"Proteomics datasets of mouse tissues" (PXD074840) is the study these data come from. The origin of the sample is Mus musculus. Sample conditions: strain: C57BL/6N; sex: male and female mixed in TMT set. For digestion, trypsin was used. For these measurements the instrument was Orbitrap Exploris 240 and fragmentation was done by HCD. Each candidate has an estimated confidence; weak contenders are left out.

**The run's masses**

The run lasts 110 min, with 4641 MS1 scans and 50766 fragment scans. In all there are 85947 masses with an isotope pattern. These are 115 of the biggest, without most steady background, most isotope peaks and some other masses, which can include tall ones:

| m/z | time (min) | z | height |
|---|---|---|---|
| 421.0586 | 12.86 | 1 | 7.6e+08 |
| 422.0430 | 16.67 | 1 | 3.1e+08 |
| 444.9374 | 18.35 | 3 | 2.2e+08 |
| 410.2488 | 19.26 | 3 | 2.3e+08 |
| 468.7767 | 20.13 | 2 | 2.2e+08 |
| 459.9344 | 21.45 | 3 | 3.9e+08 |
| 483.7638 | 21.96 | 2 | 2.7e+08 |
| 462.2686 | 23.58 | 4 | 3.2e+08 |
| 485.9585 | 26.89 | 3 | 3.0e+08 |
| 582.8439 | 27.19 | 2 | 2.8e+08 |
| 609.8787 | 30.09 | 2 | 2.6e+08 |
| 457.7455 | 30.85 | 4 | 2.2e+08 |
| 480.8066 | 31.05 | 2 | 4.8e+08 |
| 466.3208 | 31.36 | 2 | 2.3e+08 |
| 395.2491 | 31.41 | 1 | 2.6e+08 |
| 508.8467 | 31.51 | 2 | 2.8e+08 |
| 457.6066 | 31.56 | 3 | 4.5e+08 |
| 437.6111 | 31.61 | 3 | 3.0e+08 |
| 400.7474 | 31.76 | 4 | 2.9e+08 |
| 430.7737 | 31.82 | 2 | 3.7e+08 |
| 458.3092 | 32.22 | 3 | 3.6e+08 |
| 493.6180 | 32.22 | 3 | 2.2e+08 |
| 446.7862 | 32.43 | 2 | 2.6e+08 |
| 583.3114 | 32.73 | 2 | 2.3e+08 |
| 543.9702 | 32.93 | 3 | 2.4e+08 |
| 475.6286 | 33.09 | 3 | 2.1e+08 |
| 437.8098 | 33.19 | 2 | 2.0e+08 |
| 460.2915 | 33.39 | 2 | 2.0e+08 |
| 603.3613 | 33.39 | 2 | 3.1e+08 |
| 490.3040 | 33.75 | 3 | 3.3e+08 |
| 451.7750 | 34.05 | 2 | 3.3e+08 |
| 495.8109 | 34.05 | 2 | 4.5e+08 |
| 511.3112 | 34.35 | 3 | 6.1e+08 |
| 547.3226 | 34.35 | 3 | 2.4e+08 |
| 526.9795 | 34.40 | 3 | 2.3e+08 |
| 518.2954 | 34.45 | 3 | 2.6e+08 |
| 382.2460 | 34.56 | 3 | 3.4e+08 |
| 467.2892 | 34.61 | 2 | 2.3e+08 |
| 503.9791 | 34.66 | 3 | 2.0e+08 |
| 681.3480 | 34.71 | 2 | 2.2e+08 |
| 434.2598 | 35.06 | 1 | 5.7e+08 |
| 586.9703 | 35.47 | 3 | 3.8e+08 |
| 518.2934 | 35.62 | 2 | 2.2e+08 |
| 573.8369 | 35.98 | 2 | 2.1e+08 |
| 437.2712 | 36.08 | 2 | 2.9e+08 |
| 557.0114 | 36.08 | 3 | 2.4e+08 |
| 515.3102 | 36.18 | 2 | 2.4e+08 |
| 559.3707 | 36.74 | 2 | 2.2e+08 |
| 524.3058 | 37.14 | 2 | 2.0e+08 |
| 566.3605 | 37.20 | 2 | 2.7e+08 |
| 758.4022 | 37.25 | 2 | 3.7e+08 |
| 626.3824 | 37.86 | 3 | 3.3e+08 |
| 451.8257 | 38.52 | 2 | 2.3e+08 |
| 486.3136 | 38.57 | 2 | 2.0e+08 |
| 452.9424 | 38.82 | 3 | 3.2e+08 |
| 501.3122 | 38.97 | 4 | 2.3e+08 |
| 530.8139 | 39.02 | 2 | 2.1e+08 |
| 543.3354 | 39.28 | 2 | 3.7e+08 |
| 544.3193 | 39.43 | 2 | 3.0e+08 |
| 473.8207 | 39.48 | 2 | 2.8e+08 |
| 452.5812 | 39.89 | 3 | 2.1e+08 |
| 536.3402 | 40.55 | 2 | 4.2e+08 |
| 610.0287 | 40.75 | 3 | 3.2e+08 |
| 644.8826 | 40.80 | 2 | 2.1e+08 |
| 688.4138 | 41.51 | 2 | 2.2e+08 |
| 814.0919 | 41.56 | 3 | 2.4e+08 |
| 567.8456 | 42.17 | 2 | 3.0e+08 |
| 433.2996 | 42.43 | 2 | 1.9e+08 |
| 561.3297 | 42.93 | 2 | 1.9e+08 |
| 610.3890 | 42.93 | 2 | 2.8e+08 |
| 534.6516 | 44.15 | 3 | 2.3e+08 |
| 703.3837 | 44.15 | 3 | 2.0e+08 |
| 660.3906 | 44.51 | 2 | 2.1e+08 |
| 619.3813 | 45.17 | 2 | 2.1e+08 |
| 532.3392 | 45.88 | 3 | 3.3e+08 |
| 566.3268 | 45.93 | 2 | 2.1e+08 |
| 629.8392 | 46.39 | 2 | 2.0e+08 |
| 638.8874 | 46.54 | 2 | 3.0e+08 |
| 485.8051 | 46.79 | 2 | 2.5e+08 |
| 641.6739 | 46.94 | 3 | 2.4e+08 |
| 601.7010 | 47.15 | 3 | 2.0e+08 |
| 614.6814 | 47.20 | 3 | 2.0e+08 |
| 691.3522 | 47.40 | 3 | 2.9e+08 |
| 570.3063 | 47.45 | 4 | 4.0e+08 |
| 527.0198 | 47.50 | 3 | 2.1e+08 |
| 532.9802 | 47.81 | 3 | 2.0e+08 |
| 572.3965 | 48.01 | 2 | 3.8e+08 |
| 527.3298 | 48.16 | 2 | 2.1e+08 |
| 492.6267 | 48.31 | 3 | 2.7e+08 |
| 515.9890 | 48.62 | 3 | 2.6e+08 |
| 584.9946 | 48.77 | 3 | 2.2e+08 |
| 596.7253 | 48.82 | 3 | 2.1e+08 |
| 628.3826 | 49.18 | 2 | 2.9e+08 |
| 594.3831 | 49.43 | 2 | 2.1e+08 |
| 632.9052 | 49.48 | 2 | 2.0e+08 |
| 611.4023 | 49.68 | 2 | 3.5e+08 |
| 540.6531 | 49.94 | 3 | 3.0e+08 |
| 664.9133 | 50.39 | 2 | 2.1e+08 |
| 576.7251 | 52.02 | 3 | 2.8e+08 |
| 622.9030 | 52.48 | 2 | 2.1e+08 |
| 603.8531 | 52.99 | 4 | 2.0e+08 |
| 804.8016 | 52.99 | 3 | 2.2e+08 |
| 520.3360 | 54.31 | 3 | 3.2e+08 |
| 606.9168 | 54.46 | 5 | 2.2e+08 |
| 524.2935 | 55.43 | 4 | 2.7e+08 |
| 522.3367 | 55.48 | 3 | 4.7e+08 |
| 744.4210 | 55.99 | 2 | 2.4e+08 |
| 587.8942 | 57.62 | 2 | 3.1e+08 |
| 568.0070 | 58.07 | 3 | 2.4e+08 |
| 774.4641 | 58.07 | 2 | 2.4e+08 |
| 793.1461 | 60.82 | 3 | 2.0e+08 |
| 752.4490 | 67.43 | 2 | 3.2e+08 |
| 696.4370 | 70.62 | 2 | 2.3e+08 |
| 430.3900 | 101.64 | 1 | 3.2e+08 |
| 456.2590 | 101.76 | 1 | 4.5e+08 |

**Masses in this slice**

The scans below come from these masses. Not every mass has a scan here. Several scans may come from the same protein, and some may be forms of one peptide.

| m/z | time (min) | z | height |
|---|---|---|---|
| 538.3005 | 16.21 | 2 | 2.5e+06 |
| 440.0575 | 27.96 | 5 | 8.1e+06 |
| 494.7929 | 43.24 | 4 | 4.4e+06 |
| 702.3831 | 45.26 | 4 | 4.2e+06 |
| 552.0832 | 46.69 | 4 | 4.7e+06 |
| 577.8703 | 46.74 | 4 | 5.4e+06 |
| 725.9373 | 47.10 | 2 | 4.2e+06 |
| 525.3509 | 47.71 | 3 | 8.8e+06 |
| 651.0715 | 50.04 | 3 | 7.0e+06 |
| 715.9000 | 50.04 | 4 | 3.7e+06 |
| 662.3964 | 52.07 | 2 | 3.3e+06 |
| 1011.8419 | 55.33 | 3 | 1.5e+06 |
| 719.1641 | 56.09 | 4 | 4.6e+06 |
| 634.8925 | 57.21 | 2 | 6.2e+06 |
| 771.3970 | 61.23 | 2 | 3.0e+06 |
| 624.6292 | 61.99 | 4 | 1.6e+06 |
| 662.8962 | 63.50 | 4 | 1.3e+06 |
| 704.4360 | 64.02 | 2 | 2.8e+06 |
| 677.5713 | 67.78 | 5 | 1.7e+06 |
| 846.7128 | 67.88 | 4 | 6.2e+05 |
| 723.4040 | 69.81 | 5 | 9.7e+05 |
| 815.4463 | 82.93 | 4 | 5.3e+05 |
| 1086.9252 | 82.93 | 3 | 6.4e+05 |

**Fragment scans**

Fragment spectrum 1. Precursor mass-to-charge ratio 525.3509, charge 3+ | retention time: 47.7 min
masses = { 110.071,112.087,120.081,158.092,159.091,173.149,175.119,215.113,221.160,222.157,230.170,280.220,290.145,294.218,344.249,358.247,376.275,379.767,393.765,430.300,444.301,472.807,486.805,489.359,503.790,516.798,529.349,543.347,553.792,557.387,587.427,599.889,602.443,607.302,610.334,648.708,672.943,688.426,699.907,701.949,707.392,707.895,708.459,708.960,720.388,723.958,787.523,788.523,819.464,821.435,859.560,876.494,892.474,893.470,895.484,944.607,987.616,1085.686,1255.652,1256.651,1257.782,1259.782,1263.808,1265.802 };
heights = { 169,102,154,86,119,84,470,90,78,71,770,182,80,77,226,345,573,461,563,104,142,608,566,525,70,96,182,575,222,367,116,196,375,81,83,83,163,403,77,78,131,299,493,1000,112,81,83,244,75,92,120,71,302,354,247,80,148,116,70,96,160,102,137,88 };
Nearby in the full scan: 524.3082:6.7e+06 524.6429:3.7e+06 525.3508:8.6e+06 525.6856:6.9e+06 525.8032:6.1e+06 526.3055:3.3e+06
Ranked matches:
* (+229.16)-K(+229.16)QAWLIK(+229.16) (0.99)
Source protein: Solute carrier family 12 member 1 (Slc12a1, P55014)
Ions assigned: [(376.275, "y1"), (489.359, "y2"), (602.443, "y3"), (788.523, "y4"), (859.560, "y5"), (987.616, "y6"), (587.427, "b1"), (294.218, "b1++"), (358.247, "b2++"), (393.765, "b3++"), (486.805, "b4++"), (1085.686, "b5"), (543.347, "b5++"), (599.889, "b6++"), (787.523, "parent++"), (159.091, "imm W"), (230.170, "whole tag")]
Another precursor seems to contribute: (+229.16)-TILMMGR (2+, m/z 525.80): y1 175.119, b2 444.301, b3 557.387, y5 607.302, b4 688.426, y6 720.388, b5 819.464

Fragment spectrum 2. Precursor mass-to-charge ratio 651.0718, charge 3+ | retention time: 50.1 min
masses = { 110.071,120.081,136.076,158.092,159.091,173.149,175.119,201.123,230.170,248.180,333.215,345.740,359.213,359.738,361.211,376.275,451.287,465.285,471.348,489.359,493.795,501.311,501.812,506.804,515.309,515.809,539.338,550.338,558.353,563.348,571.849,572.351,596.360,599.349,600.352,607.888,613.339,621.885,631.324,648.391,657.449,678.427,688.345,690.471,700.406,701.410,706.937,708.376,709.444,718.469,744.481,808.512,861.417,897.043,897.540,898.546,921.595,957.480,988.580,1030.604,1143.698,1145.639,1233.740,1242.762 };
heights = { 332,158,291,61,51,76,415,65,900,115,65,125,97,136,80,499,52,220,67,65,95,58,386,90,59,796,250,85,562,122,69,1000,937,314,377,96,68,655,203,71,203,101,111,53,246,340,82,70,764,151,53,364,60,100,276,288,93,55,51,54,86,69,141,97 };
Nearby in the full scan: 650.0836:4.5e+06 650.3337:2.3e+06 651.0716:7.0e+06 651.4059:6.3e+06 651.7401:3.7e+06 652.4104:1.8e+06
Ranked matches:
* (+229.16)-MK(+229.16)PNTLVIGYK(+229.16) (0.99)
Source protein: Solute carrier family 12 member 1 (Slc12a1, P55014)
Ions assigned: [(376.275, "y1"), (539.338, "y2"), (596.360, "y3"), (709.444, "y4"), (808.512, "y5"), (921.595, "y6"), (1233.740, "y9"), (361.211, "b1"), (718.469, "b2"), (359.738, "b2++"), (465.285, "b4++"), (1030.604, "b5"), (515.809, "b5++"), (1143.698, "b6"), (572.351, "b6++"), (1242.762, "b7"), (621.885, "b7++"), (678.427, "b8++"), (706.937, "b9++"), (506.804, "b5-H2O++"), (563.348, "b6-H2O++"), (333.215, "a1"), (690.471, "a2"), (136.076, "imm Y"), (230.170, "whole tag")]

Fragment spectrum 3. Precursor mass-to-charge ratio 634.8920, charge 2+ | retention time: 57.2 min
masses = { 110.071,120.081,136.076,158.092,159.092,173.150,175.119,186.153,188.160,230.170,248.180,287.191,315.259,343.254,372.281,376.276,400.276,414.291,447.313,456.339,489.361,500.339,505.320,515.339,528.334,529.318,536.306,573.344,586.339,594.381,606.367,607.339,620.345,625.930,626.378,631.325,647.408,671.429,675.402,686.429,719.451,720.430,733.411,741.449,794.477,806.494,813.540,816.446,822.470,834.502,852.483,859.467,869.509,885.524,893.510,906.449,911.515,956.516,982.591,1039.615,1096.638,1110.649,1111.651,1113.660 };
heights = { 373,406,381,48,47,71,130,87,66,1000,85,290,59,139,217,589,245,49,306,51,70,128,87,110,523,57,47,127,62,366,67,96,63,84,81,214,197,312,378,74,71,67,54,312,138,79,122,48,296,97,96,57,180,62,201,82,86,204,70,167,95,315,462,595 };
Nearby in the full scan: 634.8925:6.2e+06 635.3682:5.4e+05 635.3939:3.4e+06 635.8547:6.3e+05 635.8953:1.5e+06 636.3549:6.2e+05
Ranked matches:
* (+229.16)-GLQFFAK(+229.16) (0.99)
Source protein: Solute carrier family 12 member 1 (Slc12a1, P55014)
Ions assigned: [(376.276, "y1"), (447.313, "y2"), (594.381, "y3"), (741.449, "y4"), (869.509, "y5"), (982.591, "y6"), (287.191, "b1"), (400.276, "b2"), (528.334, "b3"), (675.402, "b4"), (822.470, "b5"), (893.510, "b6"), (852.483, "y5-NH3"), (372.281, "a2"), (500.339, "a3"), (647.408, "a4"), (794.477, "a5"), (626.378, "parent-NH3++"), (120.081, "imm F"), (230.170, "whole tag")]

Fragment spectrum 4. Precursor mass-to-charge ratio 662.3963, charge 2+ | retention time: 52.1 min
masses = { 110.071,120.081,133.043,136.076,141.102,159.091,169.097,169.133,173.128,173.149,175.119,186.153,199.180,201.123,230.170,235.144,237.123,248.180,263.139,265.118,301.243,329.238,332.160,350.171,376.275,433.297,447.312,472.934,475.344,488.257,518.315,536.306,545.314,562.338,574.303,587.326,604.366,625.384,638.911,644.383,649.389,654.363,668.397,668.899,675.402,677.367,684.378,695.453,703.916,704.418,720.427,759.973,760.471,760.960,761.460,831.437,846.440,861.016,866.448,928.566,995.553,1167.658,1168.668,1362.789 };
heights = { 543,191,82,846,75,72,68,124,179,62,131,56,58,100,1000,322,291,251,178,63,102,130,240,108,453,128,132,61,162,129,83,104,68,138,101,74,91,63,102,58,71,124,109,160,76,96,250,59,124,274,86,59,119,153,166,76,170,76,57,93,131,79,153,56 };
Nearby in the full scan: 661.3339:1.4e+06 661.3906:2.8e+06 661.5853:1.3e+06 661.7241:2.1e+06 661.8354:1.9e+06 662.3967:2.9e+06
Ranked matches:
* (+229.16)-VFQALC(+57.02)K(+229.16) (0.90)
Source protein: Solute carrier family 12 member 1 (Slc12a1, P55014)
Ions assigned: [(376.275, "y1"), (536.306, "y2"), (649.389, "y3"), (720.427, "y4"), (995.553, "y6"), (329.238, "b1"), (604.366, "b3"), (675.402, "b4"), (301.243, "a1"), (120.081, "imm F"), (133.043, "imm C(cam)"), (230.170, "whole tag")]

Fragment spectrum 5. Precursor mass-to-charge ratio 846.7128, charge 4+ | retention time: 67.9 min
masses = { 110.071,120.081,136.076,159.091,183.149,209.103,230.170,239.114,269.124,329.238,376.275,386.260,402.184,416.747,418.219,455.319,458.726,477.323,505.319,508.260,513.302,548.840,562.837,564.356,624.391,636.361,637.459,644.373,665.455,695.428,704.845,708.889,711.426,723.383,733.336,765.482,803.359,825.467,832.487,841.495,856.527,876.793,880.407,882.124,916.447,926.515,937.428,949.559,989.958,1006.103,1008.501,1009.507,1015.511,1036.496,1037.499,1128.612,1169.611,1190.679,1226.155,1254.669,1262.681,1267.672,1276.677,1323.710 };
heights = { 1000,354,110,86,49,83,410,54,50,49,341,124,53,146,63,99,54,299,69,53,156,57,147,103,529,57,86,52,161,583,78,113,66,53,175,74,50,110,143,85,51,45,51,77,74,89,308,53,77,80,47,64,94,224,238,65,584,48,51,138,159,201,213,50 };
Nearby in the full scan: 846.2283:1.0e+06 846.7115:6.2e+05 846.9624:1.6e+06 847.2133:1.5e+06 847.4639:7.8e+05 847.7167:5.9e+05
Ranked matches:
* NFRPQC(+57.02)IVLTGGPMTRPALLDITHAFTK(+229.16) (0.90)
Source protein: Solute carrier family 12 member 1 (Slc12a1, P55014)
Ions assigned: [(376.275, "y1"), (477.323, "y2"), (624.391, "y3"), (695.428, "y4"), (832.487, "y5"), (416.747, "y5++"), (418.219, "b3"), (803.359, "b6"), (402.184, "b6++"), (916.447, "b7"), (458.726, "b7++"), (1015.511, "b8"), (508.260, "b8++"), (1169.611, "b21++"), (1226.155, "b22++"), (1276.677, "b23++"), (1267.672, "b23-H2O++"), (1128.612, "parent+++"), (209.103, "int. HA"), (239.114, "int. TH"), (110.071, "imm H"), (120.081, "imm F"), (230.170, "whole tag")]

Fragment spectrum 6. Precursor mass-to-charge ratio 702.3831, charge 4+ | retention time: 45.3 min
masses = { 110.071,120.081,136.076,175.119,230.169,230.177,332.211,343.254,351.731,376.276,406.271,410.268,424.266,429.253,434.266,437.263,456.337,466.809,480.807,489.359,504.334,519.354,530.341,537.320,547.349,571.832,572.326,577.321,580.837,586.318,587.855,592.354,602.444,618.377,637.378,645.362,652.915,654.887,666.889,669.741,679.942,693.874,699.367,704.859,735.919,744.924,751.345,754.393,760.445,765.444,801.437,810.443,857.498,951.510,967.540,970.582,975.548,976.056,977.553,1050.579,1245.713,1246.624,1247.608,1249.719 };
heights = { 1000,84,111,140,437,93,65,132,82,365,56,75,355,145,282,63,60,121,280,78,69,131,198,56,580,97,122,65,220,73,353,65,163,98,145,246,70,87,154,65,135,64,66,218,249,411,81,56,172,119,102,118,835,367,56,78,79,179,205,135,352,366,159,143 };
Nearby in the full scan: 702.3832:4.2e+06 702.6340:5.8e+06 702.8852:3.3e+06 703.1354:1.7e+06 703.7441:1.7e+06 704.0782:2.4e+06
Ranked matches:
* (+229.16)-K(+229.16)DGNISSIQSMHVGEFNQK(+229.16) (0.99)
Source protein: Solute carrier family 12 member 1 (Slc12a1, P55014)
Ions assigned: [(376.276, "y1"), (504.334, "y2"), (618.377, "y3"), (765.444, "y4"), (951.510, "y6"), (1050.579, "y7"), (351.731, "b2++"), (437.263, "b4++"), (537.320, "b6++"), (580.837, "b7++"), (637.378, "b8++"), (744.924, "b10++"), (810.443, "b11++"), (586.318, "b12+++"), (571.832, "b7-H2O++"), (572.326, "b7-NH3++"), (735.919, "b10-H2O++"), (801.437, "b11-H2O++"), (110.071, "imm H"), (120.081, "imm F"), (230.169, "whole tag")]

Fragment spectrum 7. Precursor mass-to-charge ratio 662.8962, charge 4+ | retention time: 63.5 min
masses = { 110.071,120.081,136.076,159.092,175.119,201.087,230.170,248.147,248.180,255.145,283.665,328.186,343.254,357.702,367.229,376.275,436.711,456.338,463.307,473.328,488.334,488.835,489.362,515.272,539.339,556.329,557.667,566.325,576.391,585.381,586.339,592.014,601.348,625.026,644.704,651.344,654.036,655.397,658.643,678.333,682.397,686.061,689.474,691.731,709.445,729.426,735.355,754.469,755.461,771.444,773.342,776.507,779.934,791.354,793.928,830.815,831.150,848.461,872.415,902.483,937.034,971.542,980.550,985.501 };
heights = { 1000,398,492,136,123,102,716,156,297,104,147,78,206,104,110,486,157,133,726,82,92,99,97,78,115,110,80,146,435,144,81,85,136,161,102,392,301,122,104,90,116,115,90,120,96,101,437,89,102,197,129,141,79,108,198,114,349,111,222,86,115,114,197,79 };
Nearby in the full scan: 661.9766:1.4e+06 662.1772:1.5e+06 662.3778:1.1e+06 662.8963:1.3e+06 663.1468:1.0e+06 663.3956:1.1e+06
Ranked matches:
* (+229.16)-INRIEEEK(+229.16)ISMASLLSK(+229.16) (0.99)
Source protein: a variant or close relative of Solute carrier family 12 member 1 (Slc12a1, P55014)
Ions assigned: [(376.275, "y1"), (463.307, "y2"), (576.391, "y3"), (689.474, "y4"), (776.507, "y5"), (343.254, "b1"), (557.667, "b10+++"), (601.348, "b11+++"), (937.034, "b12++"), (625.026, "b12+++"), (980.550, "b13++"), (654.036, "b13+++"), (691.731, "b14+++"), (729.426, "b15+++"), (971.542, "b13-H2O++"), (658.643, "parent-NH3++++"), (230.170, "whole tag")]

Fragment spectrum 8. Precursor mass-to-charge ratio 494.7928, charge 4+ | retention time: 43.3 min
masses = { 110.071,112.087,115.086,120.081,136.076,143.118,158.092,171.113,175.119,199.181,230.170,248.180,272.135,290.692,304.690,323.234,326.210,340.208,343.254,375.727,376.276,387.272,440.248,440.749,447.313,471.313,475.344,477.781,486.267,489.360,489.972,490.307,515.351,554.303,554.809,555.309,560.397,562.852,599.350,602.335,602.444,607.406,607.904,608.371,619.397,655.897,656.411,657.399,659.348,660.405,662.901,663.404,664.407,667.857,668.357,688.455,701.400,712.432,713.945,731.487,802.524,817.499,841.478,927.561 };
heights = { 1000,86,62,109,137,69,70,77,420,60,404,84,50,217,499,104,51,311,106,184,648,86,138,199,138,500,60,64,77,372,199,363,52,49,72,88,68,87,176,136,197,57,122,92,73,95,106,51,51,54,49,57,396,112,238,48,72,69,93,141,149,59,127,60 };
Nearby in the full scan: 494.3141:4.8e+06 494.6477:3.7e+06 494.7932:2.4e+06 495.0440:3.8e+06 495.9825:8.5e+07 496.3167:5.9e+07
Ranked matches:
* VNRPSLLEIHEQLAK(+229.16) (0.95)
Source protein: Solute carrier family 12 member 1 (Slc12a1, P55014)
Ions assigned: [(376.276, "y1"), (447.313, "y2"), (560.397, "y3"), (688.455, "y4"), (817.499, "y5"), (477.781, "y6++"), (554.303, "b5"), (110.071, "imm H"), (112.087, "imm R-NH3"), (230.170, "whole tag")]

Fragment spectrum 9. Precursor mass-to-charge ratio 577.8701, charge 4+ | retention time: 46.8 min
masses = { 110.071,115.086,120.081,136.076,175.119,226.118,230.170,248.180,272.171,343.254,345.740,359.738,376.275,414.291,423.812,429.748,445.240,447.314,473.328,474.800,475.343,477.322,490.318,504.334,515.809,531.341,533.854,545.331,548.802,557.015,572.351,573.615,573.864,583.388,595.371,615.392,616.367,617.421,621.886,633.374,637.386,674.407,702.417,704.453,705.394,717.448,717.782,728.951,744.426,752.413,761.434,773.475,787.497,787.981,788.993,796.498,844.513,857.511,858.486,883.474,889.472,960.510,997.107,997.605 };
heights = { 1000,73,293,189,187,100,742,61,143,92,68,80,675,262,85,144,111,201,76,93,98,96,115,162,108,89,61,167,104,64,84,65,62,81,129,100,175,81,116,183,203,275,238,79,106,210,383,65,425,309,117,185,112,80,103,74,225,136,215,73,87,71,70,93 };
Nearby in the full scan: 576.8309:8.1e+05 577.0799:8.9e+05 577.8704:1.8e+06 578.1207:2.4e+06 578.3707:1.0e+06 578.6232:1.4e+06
Relative to scan 2, the neutral mass is about 357.26 Da heavier. The peaks in common include scan 2's b2++, b5++, b6++, b7++ and y1.
Ranked matches:
* (+229.16)-MK(+229.16)PNTLVIGYK(+229.16)K(+229.16) (0.99)
Source protein: Solute carrier family 12 member 1 (Slc12a1, P55014)
Ions assigned: [(376.275, "y1"), (533.854, "y5++"), (583.388, "y6++"), (359.738, "b2++"), (515.809, "b5++"), (572.351, "b6++"), (621.886, "b7++"), (573.615, "parent-NH3++++"), (136.076, "imm Y"), (230.170, "whole tag"), (573.864, "parent-NH3++++ M+1")]

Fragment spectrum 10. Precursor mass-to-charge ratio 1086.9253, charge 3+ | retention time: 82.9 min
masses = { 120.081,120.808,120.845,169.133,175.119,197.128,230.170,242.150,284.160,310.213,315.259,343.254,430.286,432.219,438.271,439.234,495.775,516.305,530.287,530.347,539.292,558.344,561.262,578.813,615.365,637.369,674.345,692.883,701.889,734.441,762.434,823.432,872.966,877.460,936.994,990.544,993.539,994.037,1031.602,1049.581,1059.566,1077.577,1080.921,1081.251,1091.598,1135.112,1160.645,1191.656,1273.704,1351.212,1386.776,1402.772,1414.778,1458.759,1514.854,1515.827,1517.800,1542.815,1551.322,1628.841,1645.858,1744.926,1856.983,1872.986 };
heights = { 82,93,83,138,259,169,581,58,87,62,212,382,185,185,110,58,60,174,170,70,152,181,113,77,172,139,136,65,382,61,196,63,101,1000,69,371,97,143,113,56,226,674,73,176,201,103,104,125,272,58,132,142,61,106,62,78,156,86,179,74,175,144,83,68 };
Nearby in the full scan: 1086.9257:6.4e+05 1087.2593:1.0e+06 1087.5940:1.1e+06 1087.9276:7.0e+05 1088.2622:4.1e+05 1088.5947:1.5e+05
Ranked matches:
* (+229.16)-ISQGFDISPVLQVQDELEK(+229.16)LEQER (0.99)
Source protein: Solute carrier family 12 member 1 (Slc12a1, P55014)
Ions assigned: [(175.119, "y1"), (432.219, "y3"), (561.262, "y4"), (674.345, "y5"), (1031.602, "y6"), (516.305, "y6++"), (1160.645, "y7"), (637.369, "y8++"), (1402.772, "y9"), (701.889, "y9++"), (1517.800, "y10"), (1645.858, "y11"), (823.432, "y11++"), (1744.926, "y12"), (872.966, "y12++"), (1872.986, "y13"), (936.994, "y13++"), (993.539, "y14++"), (1091.598, "y16++"), (1135.112, "y17++"), (1191.656, "y18++"), (1351.212, "y21++"), (1458.759, "y23++"), (343.254, "b1"), (430.286, "b2"), (558.344, "b3"), (615.365, "b4"), (762.434, "b5"), (877.460, "b6"), (990.544, "b7"), (1077.577, "b8"), (1273.704, "b10"), (1386.776, "b11"), (1856.983, "b15"), (1542.815, "b23++"), (692.883, "y9-H2O++"), (1628.841, "y11-NH3"), (1059.566, "b8-H2O"), (315.259, "a1"), (530.347, "a3"), (734.441, "a5"), (1049.581, "a8"), (1080.921, "parent-H2O+++"), (1081.251, "parent-NH3+++"), (169.133, "int. PV-CO"), (197.128, "int. PV"), (242.150, "int. LQ"), (284.160, "int. SPV"), (310.213, "int. PVL"), (438.271, "int. PVLQ"), (120.081, "imm F"), (230.170, "whole tag"), (994.037, "y14++ M+1")]

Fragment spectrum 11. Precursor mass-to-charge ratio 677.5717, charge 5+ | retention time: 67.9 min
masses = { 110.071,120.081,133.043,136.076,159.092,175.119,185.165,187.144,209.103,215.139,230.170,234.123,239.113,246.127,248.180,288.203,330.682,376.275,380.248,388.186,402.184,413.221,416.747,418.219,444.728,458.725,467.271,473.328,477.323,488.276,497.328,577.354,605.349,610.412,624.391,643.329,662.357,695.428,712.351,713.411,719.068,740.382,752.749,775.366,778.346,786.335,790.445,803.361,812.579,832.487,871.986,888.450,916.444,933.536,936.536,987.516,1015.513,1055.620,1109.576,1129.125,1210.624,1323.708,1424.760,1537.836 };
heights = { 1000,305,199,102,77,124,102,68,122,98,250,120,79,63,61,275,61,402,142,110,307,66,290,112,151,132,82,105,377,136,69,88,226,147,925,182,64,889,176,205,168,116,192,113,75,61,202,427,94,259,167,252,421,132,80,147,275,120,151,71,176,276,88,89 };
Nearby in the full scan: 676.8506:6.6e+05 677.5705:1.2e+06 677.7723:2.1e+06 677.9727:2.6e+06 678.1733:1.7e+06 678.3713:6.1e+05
The same neutral mass as scan 5, in a different charge state and at about the same time. The peaks in common include scan 5's b7++, b8, y1, y2, y3, y4, y5 and y5++.
Ranked matches:
* NFRPQC(+57.02)IVLTGGPMTRPALLDITHAFTK(+229.16) (0.90)
Source protein: Solute carrier family 12 member 1 (Slc12a1, P55014)
Ions assigned: [(376.275, "y1"), (477.323, "y2"), (624.391, "y3"), (695.428, "y4"), (832.487, "y5"), (416.747, "y5++"), (933.536, "y6"), (467.271, "y6++"), (719.068, "y18+++"), (752.749, "y19+++"), (790.445, "y20+++"), (418.219, "b3"), (643.329, "b5"), (803.361, "b6"), (402.184, "b6++"), (916.444, "b7"), (458.725, "b7++"), (1015.513, "b8"), (786.335, "b6-NH3"), (234.123, "a2"), (775.366, "a6"), (888.450, "a7"), (987.516, "a8"), (187.144, "int. LT-CO"), (209.103, "int. HA"), (215.139, "int. LT"), (239.113, "int. TH"), (110.071, "imm H"), (120.081, "imm F"), (133.043, "imm C(cam)"), (230.170, "whole tag")]

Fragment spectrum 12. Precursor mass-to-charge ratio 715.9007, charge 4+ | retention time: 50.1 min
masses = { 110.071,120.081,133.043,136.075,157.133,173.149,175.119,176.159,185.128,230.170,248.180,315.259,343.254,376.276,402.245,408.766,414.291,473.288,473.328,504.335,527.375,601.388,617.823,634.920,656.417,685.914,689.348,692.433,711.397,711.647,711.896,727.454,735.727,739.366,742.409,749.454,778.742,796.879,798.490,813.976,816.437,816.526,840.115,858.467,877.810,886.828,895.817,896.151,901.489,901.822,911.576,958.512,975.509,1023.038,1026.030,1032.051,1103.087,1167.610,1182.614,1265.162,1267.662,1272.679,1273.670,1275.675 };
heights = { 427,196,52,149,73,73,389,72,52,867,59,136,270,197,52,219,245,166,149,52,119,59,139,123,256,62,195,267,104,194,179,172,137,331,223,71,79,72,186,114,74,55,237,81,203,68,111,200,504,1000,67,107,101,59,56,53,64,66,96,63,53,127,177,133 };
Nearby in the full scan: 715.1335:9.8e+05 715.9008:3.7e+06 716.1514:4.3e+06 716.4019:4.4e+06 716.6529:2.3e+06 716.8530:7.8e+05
Ranked matches:
* (+229.16)-LALEAAIK(+229.16)DNEC(+57.02)EEGK(+229.16)GGIR (0.99)
Source protein: Solute carrier family 12 member 1 (Slc12a1, P55014)
Ions assigned: [(175.119, "y1"), (402.245, "y4"), (816.526, "y6"), (408.766, "y6++"), (473.288, "y7++"), (617.823, "y9++"), (739.366, "y11++"), (796.879, "y12++"), (975.509, "y13++"), (1032.051, "y14++"), (1103.087, "y16++"), (735.727, "y16+++"), (1167.610, "y17++"), (778.742, "y17+++"), (816.437, "y18+++"), (840.115, "y19+++"), (343.254, "b1"), (414.291, "b2"), (527.375, "b3"), (656.417, "b4"), (727.454, "b5"), (798.490, "b6"), (911.576, "b7"), (634.920, "b8++"), (692.433, "b9++"), (749.454, "b10++"), (813.976, "b11++"), (958.512, "b13++"), (1023.038, "b14++"), (858.467, "b18+++"), (896.151, "b19+++"), (315.259, "a1"), (711.397, "parent-H2O++++"), (711.647, "parent-NH3++++"), (157.133, "int. AL-CO"), (185.128, "int. AL"), (133.043, "imm C(cam)"), (230.170, "whole tag"), (711.896, "parent-NH3++++ M+1")]

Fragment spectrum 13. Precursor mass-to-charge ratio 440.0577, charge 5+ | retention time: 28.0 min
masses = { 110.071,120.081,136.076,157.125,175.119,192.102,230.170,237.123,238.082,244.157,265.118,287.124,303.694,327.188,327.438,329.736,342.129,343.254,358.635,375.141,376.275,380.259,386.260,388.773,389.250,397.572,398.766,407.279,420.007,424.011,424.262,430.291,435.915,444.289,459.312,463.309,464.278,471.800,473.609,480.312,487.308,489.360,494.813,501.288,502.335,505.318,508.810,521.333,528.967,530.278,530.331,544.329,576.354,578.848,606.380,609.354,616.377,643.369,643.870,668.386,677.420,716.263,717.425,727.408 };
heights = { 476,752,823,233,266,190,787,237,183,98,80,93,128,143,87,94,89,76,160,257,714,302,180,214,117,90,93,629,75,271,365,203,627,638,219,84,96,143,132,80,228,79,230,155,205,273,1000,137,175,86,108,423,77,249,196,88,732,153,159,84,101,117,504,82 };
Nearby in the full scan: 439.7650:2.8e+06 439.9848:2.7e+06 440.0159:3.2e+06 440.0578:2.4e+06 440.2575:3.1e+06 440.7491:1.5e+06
Ranked matches:
* (+229.16)-LHESHK(+229.16)DLTTAEK(+229.16) (0.99)
Source protein: Solute carrier family 12 member 1 (Slc12a1, P55014)
Ions assigned: [(376.275, "y1"), (505.318, "y2"), (576.354, "y3"), (343.254, "b1"), (480.312, "b2"), (609.354, "b3"), (397.572, "b6+++"), (435.915, "b7+++"), (473.609, "b8+++"), (487.308, "y2-H2O"), (244.157, "y2-H2O++"), (110.071, "imm H"), (230.170, "whole tag")]

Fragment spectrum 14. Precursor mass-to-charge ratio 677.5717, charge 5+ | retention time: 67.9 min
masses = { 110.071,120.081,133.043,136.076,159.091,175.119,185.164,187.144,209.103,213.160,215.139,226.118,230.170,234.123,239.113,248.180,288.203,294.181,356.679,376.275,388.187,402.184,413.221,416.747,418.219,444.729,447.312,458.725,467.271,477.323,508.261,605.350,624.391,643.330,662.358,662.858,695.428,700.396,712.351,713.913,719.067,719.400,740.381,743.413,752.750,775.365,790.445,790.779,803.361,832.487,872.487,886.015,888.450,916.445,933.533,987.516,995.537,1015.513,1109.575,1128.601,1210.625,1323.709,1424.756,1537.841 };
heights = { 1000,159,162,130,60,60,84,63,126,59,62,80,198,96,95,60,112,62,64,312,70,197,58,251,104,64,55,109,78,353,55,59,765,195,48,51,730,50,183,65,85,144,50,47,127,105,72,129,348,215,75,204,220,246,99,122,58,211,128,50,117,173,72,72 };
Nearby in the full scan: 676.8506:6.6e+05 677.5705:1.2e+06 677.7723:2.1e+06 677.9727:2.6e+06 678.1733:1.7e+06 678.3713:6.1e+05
Same precursor as scan 11 and at about the same time. Recurring here: that scan's y4, y5, y5++, y6, y6++, y18+++, y19+++ and y20+++.
Ranked matches:
* NFRPQC(+57.02)IVLTGGPMTRPALLDITHAFTK(+229.16) (0.90)
Source protein: Solute carrier family 12 member 1 (Slc12a1, P55014)
Ions assigned: [(376.275, "y1"), (477.323, "y2"), (624.391, "y3"), (695.428, "y4"), (832.487, "y5"), (416.747, "y5++"), (933.533, "y6"), (467.271, "y6++"), (719.067, "y18+++"), (752.750, "y19+++"), (790.445, "y20+++"), (418.219, "b3"), (643.330, "b5"), (803.361, "b6"), (402.184, "b6++"), (916.445, "b7"), (458.725, "b7++"), (1015.513, "b8"), (508.261, "b8++"), (1128.601, "b9"), (234.123, "a2"), (775.365, "a6"), (888.450, "a7"), (987.516, "a8"), (185.164, "int. IV-CO"), (187.144, "int. LT-CO"), (209.103, "int. HA"), (213.160, "int. IV"), (215.139, "int. LT"), (226.118, "int. PQ"), (239.113, "int. TH"), (110.071, "imm H"), (120.081, "imm F"), (133.043, "imm C(cam)"), (230.170, "whole tag"), (719.400, "y18+++ M+1"), (790.779, "y20+++ M+1")]

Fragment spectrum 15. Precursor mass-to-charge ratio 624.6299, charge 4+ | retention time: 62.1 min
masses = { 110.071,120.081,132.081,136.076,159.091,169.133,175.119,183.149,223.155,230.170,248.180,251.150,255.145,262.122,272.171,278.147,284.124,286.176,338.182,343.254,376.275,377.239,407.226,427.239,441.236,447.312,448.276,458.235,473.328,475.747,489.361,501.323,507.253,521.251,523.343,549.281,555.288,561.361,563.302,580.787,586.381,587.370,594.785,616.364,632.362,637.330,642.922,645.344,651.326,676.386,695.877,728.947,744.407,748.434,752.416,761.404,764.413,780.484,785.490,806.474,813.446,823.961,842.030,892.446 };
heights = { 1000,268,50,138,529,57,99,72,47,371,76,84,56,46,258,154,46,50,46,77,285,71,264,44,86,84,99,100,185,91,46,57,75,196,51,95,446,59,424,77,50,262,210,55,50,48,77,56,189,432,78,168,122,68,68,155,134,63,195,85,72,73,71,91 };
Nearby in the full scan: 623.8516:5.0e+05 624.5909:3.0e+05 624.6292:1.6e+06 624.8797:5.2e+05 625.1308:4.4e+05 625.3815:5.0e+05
Ranked matches:
* (+229.16)-FADIHIIGDINIK(+229.16)PNK(+229.16) (0.98)
Source protein: Solute carrier family 12 member 1 (Slc12a1, P55014)
Ions assigned: [(376.275, "y1"), (587.370, "y3"), (586.381, "y6++"), (642.922, "y7++"), (728.947, "y9++"), (785.490, "y10++"), (842.030, "y11++"), (377.239, "b1"), (448.276, "b2"), (563.302, "b3"), (676.386, "b4"), (813.446, "b5"), (407.226, "b5++"), (223.155, "int. IH-CO"), (251.150, "int. IH"), (110.071, "imm H"), (120.081, "imm F"), (230.170, "whole tag")]

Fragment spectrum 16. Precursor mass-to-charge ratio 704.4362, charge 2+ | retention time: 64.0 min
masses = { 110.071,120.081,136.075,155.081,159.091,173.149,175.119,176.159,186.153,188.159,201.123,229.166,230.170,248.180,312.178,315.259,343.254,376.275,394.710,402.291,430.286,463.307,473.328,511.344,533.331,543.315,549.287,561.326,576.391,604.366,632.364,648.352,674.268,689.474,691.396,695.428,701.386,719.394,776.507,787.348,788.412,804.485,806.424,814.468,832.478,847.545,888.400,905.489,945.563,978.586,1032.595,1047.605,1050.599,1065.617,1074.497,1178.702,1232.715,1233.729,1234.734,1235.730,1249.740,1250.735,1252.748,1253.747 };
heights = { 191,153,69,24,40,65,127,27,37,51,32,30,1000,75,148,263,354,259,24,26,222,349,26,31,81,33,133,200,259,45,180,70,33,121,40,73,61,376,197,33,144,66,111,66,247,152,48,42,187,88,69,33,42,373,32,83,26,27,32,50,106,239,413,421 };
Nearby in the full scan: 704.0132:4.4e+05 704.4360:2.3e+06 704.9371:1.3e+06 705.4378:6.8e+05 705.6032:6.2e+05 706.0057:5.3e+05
Against scan 7, this peptide measures about 1240.70 Da lighter. Shared peaks include that scan's b1, y1, y2, y3, y4 and y5.
Ranked matches:
* (+229.16)-ISMASLLSK(+229.16) (0.99)
Source protein: Solute carrier family 12 member 1 (Slc12a1, P55014)
Ions assigned: [(376.275, "y1"), (463.307, "y2"), (576.391, "y3"), (689.474, "y4"), (776.507, "y5"), (847.545, "y6"), (978.586, "y7"), (1065.617, "y8"), (343.254, "b1"), (430.286, "b2"), (561.326, "b3"), (632.364, "b4"), (719.394, "b5"), (832.478, "b6"), (945.563, "b7"), (1032.595, "b8"), (1047.605, "y8-H2O"), (543.315, "b3-H2O"), (701.386, "b5-H2O"), (814.468, "b6-H2O"), (315.259, "a1"), (402.291, "a2"), (533.331, "a3"), (604.366, "a4"), (691.396, "a5"), (804.485, "a6"), (695.428, "parent-H2O++"), (201.123, "int. SL"), (230.170, "whole tag")]

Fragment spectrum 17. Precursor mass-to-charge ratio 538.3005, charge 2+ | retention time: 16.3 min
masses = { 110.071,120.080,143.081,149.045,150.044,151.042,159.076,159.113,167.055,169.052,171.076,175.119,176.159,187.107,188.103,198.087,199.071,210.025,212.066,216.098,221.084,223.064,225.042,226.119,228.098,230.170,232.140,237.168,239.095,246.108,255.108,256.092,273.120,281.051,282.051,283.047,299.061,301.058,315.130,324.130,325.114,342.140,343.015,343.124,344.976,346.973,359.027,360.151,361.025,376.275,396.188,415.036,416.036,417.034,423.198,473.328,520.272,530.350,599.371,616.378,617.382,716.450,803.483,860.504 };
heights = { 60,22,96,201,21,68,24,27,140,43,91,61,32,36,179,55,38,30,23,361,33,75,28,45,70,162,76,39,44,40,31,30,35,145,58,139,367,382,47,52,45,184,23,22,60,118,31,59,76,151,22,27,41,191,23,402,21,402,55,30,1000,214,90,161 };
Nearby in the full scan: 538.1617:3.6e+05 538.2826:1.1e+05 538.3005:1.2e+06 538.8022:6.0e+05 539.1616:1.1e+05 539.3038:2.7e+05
Ranked matches:
* NTGSVSGPK(+229.16) (0.99)
Source protein: Solute carrier family 12 member 1 (Slc12a1, P55014)
Ions assigned: [(376.275, "y1"), (473.328, "y2"), (530.350, "y3"), (617.382, "y4"), (716.450, "y5"), (803.483, "y6"), (860.504, "y7"), (216.098, "b2"), (273.120, "b3"), (360.151, "b4"), (599.371, "y4-H2O"), (198.087, "b2-H2O"), (199.071, "b2-NH3"), (255.108, "b3-H2O"), (256.092, "b3-NH3"), (342.140, "b4-H2O"), (343.124, "b4-NH3"), (188.103, "a2"), (159.076, "int. TG"), (159.113, "int. SV-CO"), (187.107, "int. SV"), (228.098, "int. TGS-H2O"), (246.108, "int. TGS"), (230.170, "whole tag")]

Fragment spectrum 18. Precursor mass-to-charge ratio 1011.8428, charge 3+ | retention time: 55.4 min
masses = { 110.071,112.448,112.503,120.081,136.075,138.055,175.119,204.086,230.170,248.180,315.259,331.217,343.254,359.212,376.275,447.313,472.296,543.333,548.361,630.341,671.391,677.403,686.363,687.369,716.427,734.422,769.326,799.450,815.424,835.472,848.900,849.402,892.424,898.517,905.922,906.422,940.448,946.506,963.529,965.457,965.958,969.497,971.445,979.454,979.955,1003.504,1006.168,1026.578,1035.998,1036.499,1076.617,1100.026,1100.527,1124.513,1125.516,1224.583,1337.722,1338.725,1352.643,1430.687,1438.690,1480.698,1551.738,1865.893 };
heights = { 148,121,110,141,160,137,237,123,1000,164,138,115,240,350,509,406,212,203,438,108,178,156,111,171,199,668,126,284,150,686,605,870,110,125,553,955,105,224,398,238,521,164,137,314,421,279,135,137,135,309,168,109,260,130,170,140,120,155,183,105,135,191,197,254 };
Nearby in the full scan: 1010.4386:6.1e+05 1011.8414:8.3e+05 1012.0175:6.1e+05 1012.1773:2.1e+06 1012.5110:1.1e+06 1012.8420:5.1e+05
Ranked matches:
* (+229.16)-ISFRPGNQEC(+57.02)YDNFLQTGETAK(+229.16) (0.99)
Source protein: Solute carrier family 12 member 1 (Slc12a1, P55014)
Ions assigned: [(376.275, "y1"), (447.313, "y2"), (548.361, "y3"), (677.403, "y4"), (734.422, "y5"), (835.472, "y6"), (963.529, "y7"), (1076.617, "y8"), (1337.722, "y10"), (343.254, "b1"), (848.900, "b12++"), (905.922, "b13++"), (979.454, "b14++"), (1035.998, "b15++"), (1100.026, "b16++"), (946.506, "y7-NH3"), (716.427, "b4-NH3"), (315.259, "a1"), (1006.168, "parent-NH3+++"), (120.081, "imm F"), (136.075, "imm Y"), (230.170, "whole tag"), (849.402, "b12++ M+1"), (906.422, "b13++ M+1"), (979.955, "b14++ M+1"), (1036.499, "b15++ M+1"), (1100.527, "b16++ M+1"), (1338.725, "y10 M+1")]

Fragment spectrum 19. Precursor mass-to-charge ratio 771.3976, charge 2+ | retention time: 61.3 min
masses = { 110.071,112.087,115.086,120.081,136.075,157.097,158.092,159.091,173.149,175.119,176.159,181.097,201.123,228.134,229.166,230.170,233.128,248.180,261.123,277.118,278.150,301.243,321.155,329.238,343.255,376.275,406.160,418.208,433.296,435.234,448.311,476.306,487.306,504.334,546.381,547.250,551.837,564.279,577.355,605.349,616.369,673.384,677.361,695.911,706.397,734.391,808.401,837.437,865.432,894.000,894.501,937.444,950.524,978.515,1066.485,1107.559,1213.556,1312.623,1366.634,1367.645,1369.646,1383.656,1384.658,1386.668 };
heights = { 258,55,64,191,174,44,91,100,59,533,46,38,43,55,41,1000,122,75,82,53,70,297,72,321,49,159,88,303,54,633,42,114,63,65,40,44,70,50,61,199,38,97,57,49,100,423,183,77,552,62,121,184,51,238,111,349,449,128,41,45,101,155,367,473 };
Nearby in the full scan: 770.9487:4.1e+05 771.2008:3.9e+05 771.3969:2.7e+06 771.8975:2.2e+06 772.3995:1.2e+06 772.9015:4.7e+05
Ranked matches:
* (+229.16)-VFEEMIEPYR (0.99)
Source protein: Solute carrier family 12 member 1 (Slc12a1, P55014)
Ions assigned: [(175.119, "y1"), (435.234, "y3"), (564.279, "y4"), (677.361, "y5"), (808.401, "y6"), (937.444, "y7"), (1066.485, "y8"), (1213.556, "y9"), (329.238, "b1"), (476.306, "b2"), (605.349, "b3"), (734.391, "b4"), (865.432, "b5"), (978.515, "b6"), (1107.559, "b7"), (158.092, "y1-NH3"), (321.155, "y2-NH3"), (418.208, "y3-NH3"), (547.250, "y4-NH3"), (301.243, "a1"), (448.311, "a2"), (577.355, "a3"), (706.397, "a4"), (837.437, "a5"), (950.524, "a6"), (233.128, "int. PY-CO"), (261.123, "int. PY"), (277.118, "int. FE"), (406.160, "int. FEE"), (112.087, "imm R-NH3"), (120.081, "imm F"), (136.075, "imm Y"), (230.170, "whole tag")]

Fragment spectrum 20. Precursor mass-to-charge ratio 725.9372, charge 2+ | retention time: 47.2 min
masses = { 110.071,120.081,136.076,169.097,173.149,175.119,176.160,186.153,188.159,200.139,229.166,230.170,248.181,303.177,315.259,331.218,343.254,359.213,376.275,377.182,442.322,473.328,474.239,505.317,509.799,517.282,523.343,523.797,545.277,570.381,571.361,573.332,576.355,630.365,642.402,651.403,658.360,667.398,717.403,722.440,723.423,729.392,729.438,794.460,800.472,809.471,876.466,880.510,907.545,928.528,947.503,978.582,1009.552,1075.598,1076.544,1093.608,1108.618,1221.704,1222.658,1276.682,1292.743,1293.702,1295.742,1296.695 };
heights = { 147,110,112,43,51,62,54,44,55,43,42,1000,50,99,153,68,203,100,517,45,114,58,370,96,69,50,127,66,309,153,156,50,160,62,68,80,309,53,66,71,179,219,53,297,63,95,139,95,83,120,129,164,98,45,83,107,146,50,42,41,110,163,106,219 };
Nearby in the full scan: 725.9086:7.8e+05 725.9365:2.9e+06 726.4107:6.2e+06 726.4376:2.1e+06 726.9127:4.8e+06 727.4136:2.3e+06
Ranked matches:
* (+229.16)-LVEASAQFK(+229.16) (0.99)
Source protein: Solute carrier family 12 member 1 (Slc12a1, P55014)
Ions assigned: [(376.275, "y1"), (523.343, "y2"), (651.403, "y3"), (722.440, "y4"), (809.471, "y5"), (880.510, "y6"), (1009.552, "y7"), (1108.618, "y8"), (343.254, "b1"), (442.322, "b2"), (571.361, "b3"), (642.402, "b4"), (729.438, "b5"), (800.472, "b6"), (928.528, "b7"), (1075.598, "b8"), (315.259, "a1"), (120.081, "imm F"), (230.170, "whole tag")]
Another precursor seems to contribute: (+229.16)-EDAIAFAEK(+229.16) (2+, m/z 726.41): b2 474.239, y2 505.317, b3 545.277, y3 576.355, b4 658.360, y4 723.423, y5 794.460, b6 876.466, y6 907.545, b7 947.503, y7 978.582, b8 1076.544, y8 1093.608

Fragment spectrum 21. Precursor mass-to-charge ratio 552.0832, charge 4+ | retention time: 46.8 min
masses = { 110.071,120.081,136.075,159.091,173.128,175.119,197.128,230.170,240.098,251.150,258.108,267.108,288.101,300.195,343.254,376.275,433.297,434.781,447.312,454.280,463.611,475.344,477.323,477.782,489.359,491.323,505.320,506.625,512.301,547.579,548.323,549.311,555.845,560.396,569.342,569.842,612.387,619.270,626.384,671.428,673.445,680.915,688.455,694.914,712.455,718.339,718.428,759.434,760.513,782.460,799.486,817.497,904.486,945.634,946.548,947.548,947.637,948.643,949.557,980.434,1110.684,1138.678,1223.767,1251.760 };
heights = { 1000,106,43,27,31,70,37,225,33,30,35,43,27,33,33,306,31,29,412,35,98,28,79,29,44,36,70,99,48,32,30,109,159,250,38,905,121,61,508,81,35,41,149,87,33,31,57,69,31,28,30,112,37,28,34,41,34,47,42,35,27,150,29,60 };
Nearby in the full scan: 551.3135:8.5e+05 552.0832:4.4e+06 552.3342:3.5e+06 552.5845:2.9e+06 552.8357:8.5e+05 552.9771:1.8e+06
Compared with scan 8, the neutral mass is about 229.16 Da heavier. The peaks in common include scan 8's y1, y2, y3, y4, y5 and y6++.
Ranked matches:
* (+229.16)-VNRPSLLEIHEQLAK(+229.16) (0.99)
Source protein: Solute carrier family 12 member 1 (Slc12a1, P55014)
Ions assigned: [(376.275, "y1"), (447.312, "y2"), (560.396, "y3"), (688.455, "y4"), (817.497, "y5"), (477.782, "y6++"), (300.195, "b3++"), (505.320, "b7++"), (1138.678, "b8"), (569.842, "b8++"), (1251.760, "b9"), (626.384, "b9++"), (694.914, "b10++"), (463.611, "b10+++"), (759.434, "b11++"), (506.625, "b11+++"), (549.311, "b12+++"), (671.428, "y4-NH3"), (799.486, "y5-H2O"), (1110.684, "a8"), (1223.767, "a9"), (547.579, "parent-H2O++++"), (240.098, "int. EQ-H2O"), (251.150, "int. IH"), (258.108, "int. EQ"), (267.108, "int. HE"), (454.280, "int. RPSL"), (110.071, "imm H"), (230.170, "whole tag")]

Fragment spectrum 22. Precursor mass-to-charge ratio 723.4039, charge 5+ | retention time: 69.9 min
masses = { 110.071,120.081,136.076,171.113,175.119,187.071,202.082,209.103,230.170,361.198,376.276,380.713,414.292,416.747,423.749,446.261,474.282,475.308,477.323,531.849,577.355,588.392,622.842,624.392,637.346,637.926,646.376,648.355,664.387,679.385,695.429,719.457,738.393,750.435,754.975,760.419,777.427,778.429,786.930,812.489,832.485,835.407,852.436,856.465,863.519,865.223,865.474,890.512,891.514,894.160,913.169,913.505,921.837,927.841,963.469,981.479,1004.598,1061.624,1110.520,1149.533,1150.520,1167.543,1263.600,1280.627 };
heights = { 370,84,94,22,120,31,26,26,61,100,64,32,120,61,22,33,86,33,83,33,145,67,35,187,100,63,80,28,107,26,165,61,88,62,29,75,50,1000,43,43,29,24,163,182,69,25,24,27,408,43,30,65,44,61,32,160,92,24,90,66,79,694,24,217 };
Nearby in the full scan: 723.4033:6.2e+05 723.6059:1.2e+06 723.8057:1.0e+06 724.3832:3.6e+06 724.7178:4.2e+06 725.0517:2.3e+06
Compared with scan 11, this peptide measures about 229.16 Da heavier. Recurring here: scan 11's y1, y2, y3, y4, y5 and y5++.
Ranked matches:
* (+229.16)-NFRPQC(+57.02)IVLTGGPMTRPALLDITHAFTK(+229.16) (0.90)
Source protein: Solute carrier family 12 member 1 (Slc12a1, P55014)
Ions assigned: [(376.276, "y1"), (477.323, "y2"), (624.392, "y3"), (695.429, "y4"), (832.485, "y5"), (416.747, "y5++"), (622.842, "b8++"), (679.385, "b9++"), (786.930, "b12++"), (856.465, "b21+++"), (894.160, "b22+++"), (927.841, "b23+++"), (110.071, "imm H"), (120.081, "imm F"), (230.170, "whole tag")]

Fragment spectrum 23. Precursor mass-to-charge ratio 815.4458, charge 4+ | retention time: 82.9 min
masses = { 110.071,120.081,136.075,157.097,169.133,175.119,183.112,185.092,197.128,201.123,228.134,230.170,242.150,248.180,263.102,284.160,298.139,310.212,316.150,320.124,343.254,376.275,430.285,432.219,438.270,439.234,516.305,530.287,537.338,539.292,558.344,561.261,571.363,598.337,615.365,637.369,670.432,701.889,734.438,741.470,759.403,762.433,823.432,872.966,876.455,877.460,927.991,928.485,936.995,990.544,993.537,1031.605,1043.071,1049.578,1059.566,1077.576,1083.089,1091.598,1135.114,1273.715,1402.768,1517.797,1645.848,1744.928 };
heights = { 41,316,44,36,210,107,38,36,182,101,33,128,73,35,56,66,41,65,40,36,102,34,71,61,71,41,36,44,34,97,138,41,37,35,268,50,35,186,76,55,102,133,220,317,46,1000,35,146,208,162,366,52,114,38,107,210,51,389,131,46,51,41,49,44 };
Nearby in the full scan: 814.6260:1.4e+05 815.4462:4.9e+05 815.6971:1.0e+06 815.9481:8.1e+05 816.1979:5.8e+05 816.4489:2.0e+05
Same neutral mass as scan 10, in a different charge state and at about the same time. Recurring here: scan 10's y11, y11++, y12, y12++, y13++, y14++, y16++ and y17++.
Ranked matches:
* (+229.16)-ISQGFDISPVLQVQDELEK(+229.16)LEQER (0.99)
Source protein: Solute carrier family 12 member 1 (Slc12a1, P55014)
Ions assigned: [(175.119, "y1"), (432.219, "y3"), (561.261, "y4"), (1031.605, "y6"), (516.305, "y6++"), (637.369, "y8++"), (1402.768, "y9"), (701.889, "y9++"), (1517.797, "y10"), (759.403, "y10++"), (1645.848, "y11"), (823.432, "y11++"), (1744.928, "y12"), (872.966, "y12++"), (936.995, "y13++"), (993.537, "y14++"), (1043.071, "y15++"), (1091.598, "y16++"), (1135.114, "y17++"), (343.254, "b1"), (430.285, "b2"), (558.344, "b3"), (615.365, "b4"), (762.433, "b5"), (877.460, "b6"), (990.544, "b7"), (1077.576, "b8"), (927.991, "y13-H2O++"), (928.485, "y13-NH3++"), (1083.089, "y16-NH3++"), (598.337, "b4-NH3"), (1059.566, "b8-H2O"), (734.438, "a5"), (1049.578, "a8"), (157.097, "int. SP-CO"), (169.133, "int. PV-CO"), (183.112, "int. IS-H2O"), (185.092, "int. SP"), (197.128, "int. PV"), (201.123, "int. IS"), (228.134, "int. QV"), (242.150, "int. LQ"), (263.102, "int. FD"), (284.160, "int. SPV"), (298.139, "int. DIS-H2O"), (310.212, "int. PVL"), (316.150, "int. DIS"), (320.124, "int. GFD"), (438.270, "int. PVLQ"), (537.338, "int. PVLQV"), (120.081, "imm F"), (230.170, "whole tag")]

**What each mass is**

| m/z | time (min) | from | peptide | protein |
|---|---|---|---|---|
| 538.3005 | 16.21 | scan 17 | NTGSVSGPK(+229.16) | Slc12a1 |
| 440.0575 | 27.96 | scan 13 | (+229.16)-LHESHK(+229.16)DLTTAEK(+229.16) | Slc12a1 |
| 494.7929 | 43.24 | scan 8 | VNRPSLLEIHEQLAK(+229.16) | Slc12a1 |
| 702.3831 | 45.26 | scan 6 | (+229.16)-K(+229.16)DGNISSIQSMHVGEFNQK(+229.16) | Slc12a1 |
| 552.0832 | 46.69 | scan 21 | (+229.16)-VNRPSLLEIHEQLAK(+229.16) | Slc12a1 |
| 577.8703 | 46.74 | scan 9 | (+229.16)-MK(+229.16)PNTLVIGYK(+229.16)K(+229.16) | Slc12a1 |
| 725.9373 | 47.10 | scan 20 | (+229.16)-LVEASAQFK(+229.16) | Slc12a1 |
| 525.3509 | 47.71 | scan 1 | (+229.16)-K(+229.16)QAWLIK(+229.16) | Slc12a1 |
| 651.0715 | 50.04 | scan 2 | (+229.16)-MK(+229.16)PNTLVIGYK(+229.16) | Slc12a1 |
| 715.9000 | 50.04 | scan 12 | (+229.16)-LALEAAIK(+229.16)DNEC(+57.02)EEGK(+229.16)GGIR | Slc12a1 |
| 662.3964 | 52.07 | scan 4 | (+229.16)-VFQALC(+57.02)K(+229.16) | Slc12a1 |
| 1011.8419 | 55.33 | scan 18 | (+229.16)-ISFRPGNQEC(+57.02)YDNFLQTGETAK(+229.16) | Slc12a1 |
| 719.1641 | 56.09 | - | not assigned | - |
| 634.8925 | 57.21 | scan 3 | (+229.16)-GLQFFAK(+229.16) | Slc12a1 |
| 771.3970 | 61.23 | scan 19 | (+229.16)-VFEEMIEPYR | Slc12a1 |
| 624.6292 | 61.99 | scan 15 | (+229.16)-FADIHIIGDINIK(+229.16)PNK(+229.16) | Slc12a1 |
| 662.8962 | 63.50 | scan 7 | (+229.16)-INRIEEEK(+229.16)ISMASLLSK(+229.16) | a variant or close relative of Slc12a1 |
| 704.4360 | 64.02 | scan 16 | (+229.16)-ISMASLLSK(+229.16) | Slc12a1 |
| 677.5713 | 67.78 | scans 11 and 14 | NFRPQC(+57.02)IVLTGGPMTRPALLDITHAFTK(+229.16) | Slc12a1 |
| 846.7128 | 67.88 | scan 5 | NFRPQC(+57.02)IVLTGGPMTRPALLDITHAFTK(+229.16) | Slc12a1 |
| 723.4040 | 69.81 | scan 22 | (+229.16)-NFRPQC(+57.02)IVLTGGPMTRPALLDITHAFTK(+229.16) | Slc12a1 |
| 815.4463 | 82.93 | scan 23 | (+229.16)-ISQGFDISPVLQVQDELEK(+229.16)LEQER | Slc12a1 |
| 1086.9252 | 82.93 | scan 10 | (+229.16)-ISQGFDISPVLQVQDELEK(+229.16)LEQER | Slc12a1 |

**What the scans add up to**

- Scans 1, 2, 3, 4, 5, 6, 7, 8, 9, 10, 11, 12, 13, 14, 15, 16, 17, 18, 19, 20, 21, 22 and 23: 18 peptides of Solute carrier family 12 member 1 (Slc12a1, P55014) or of its close relatives.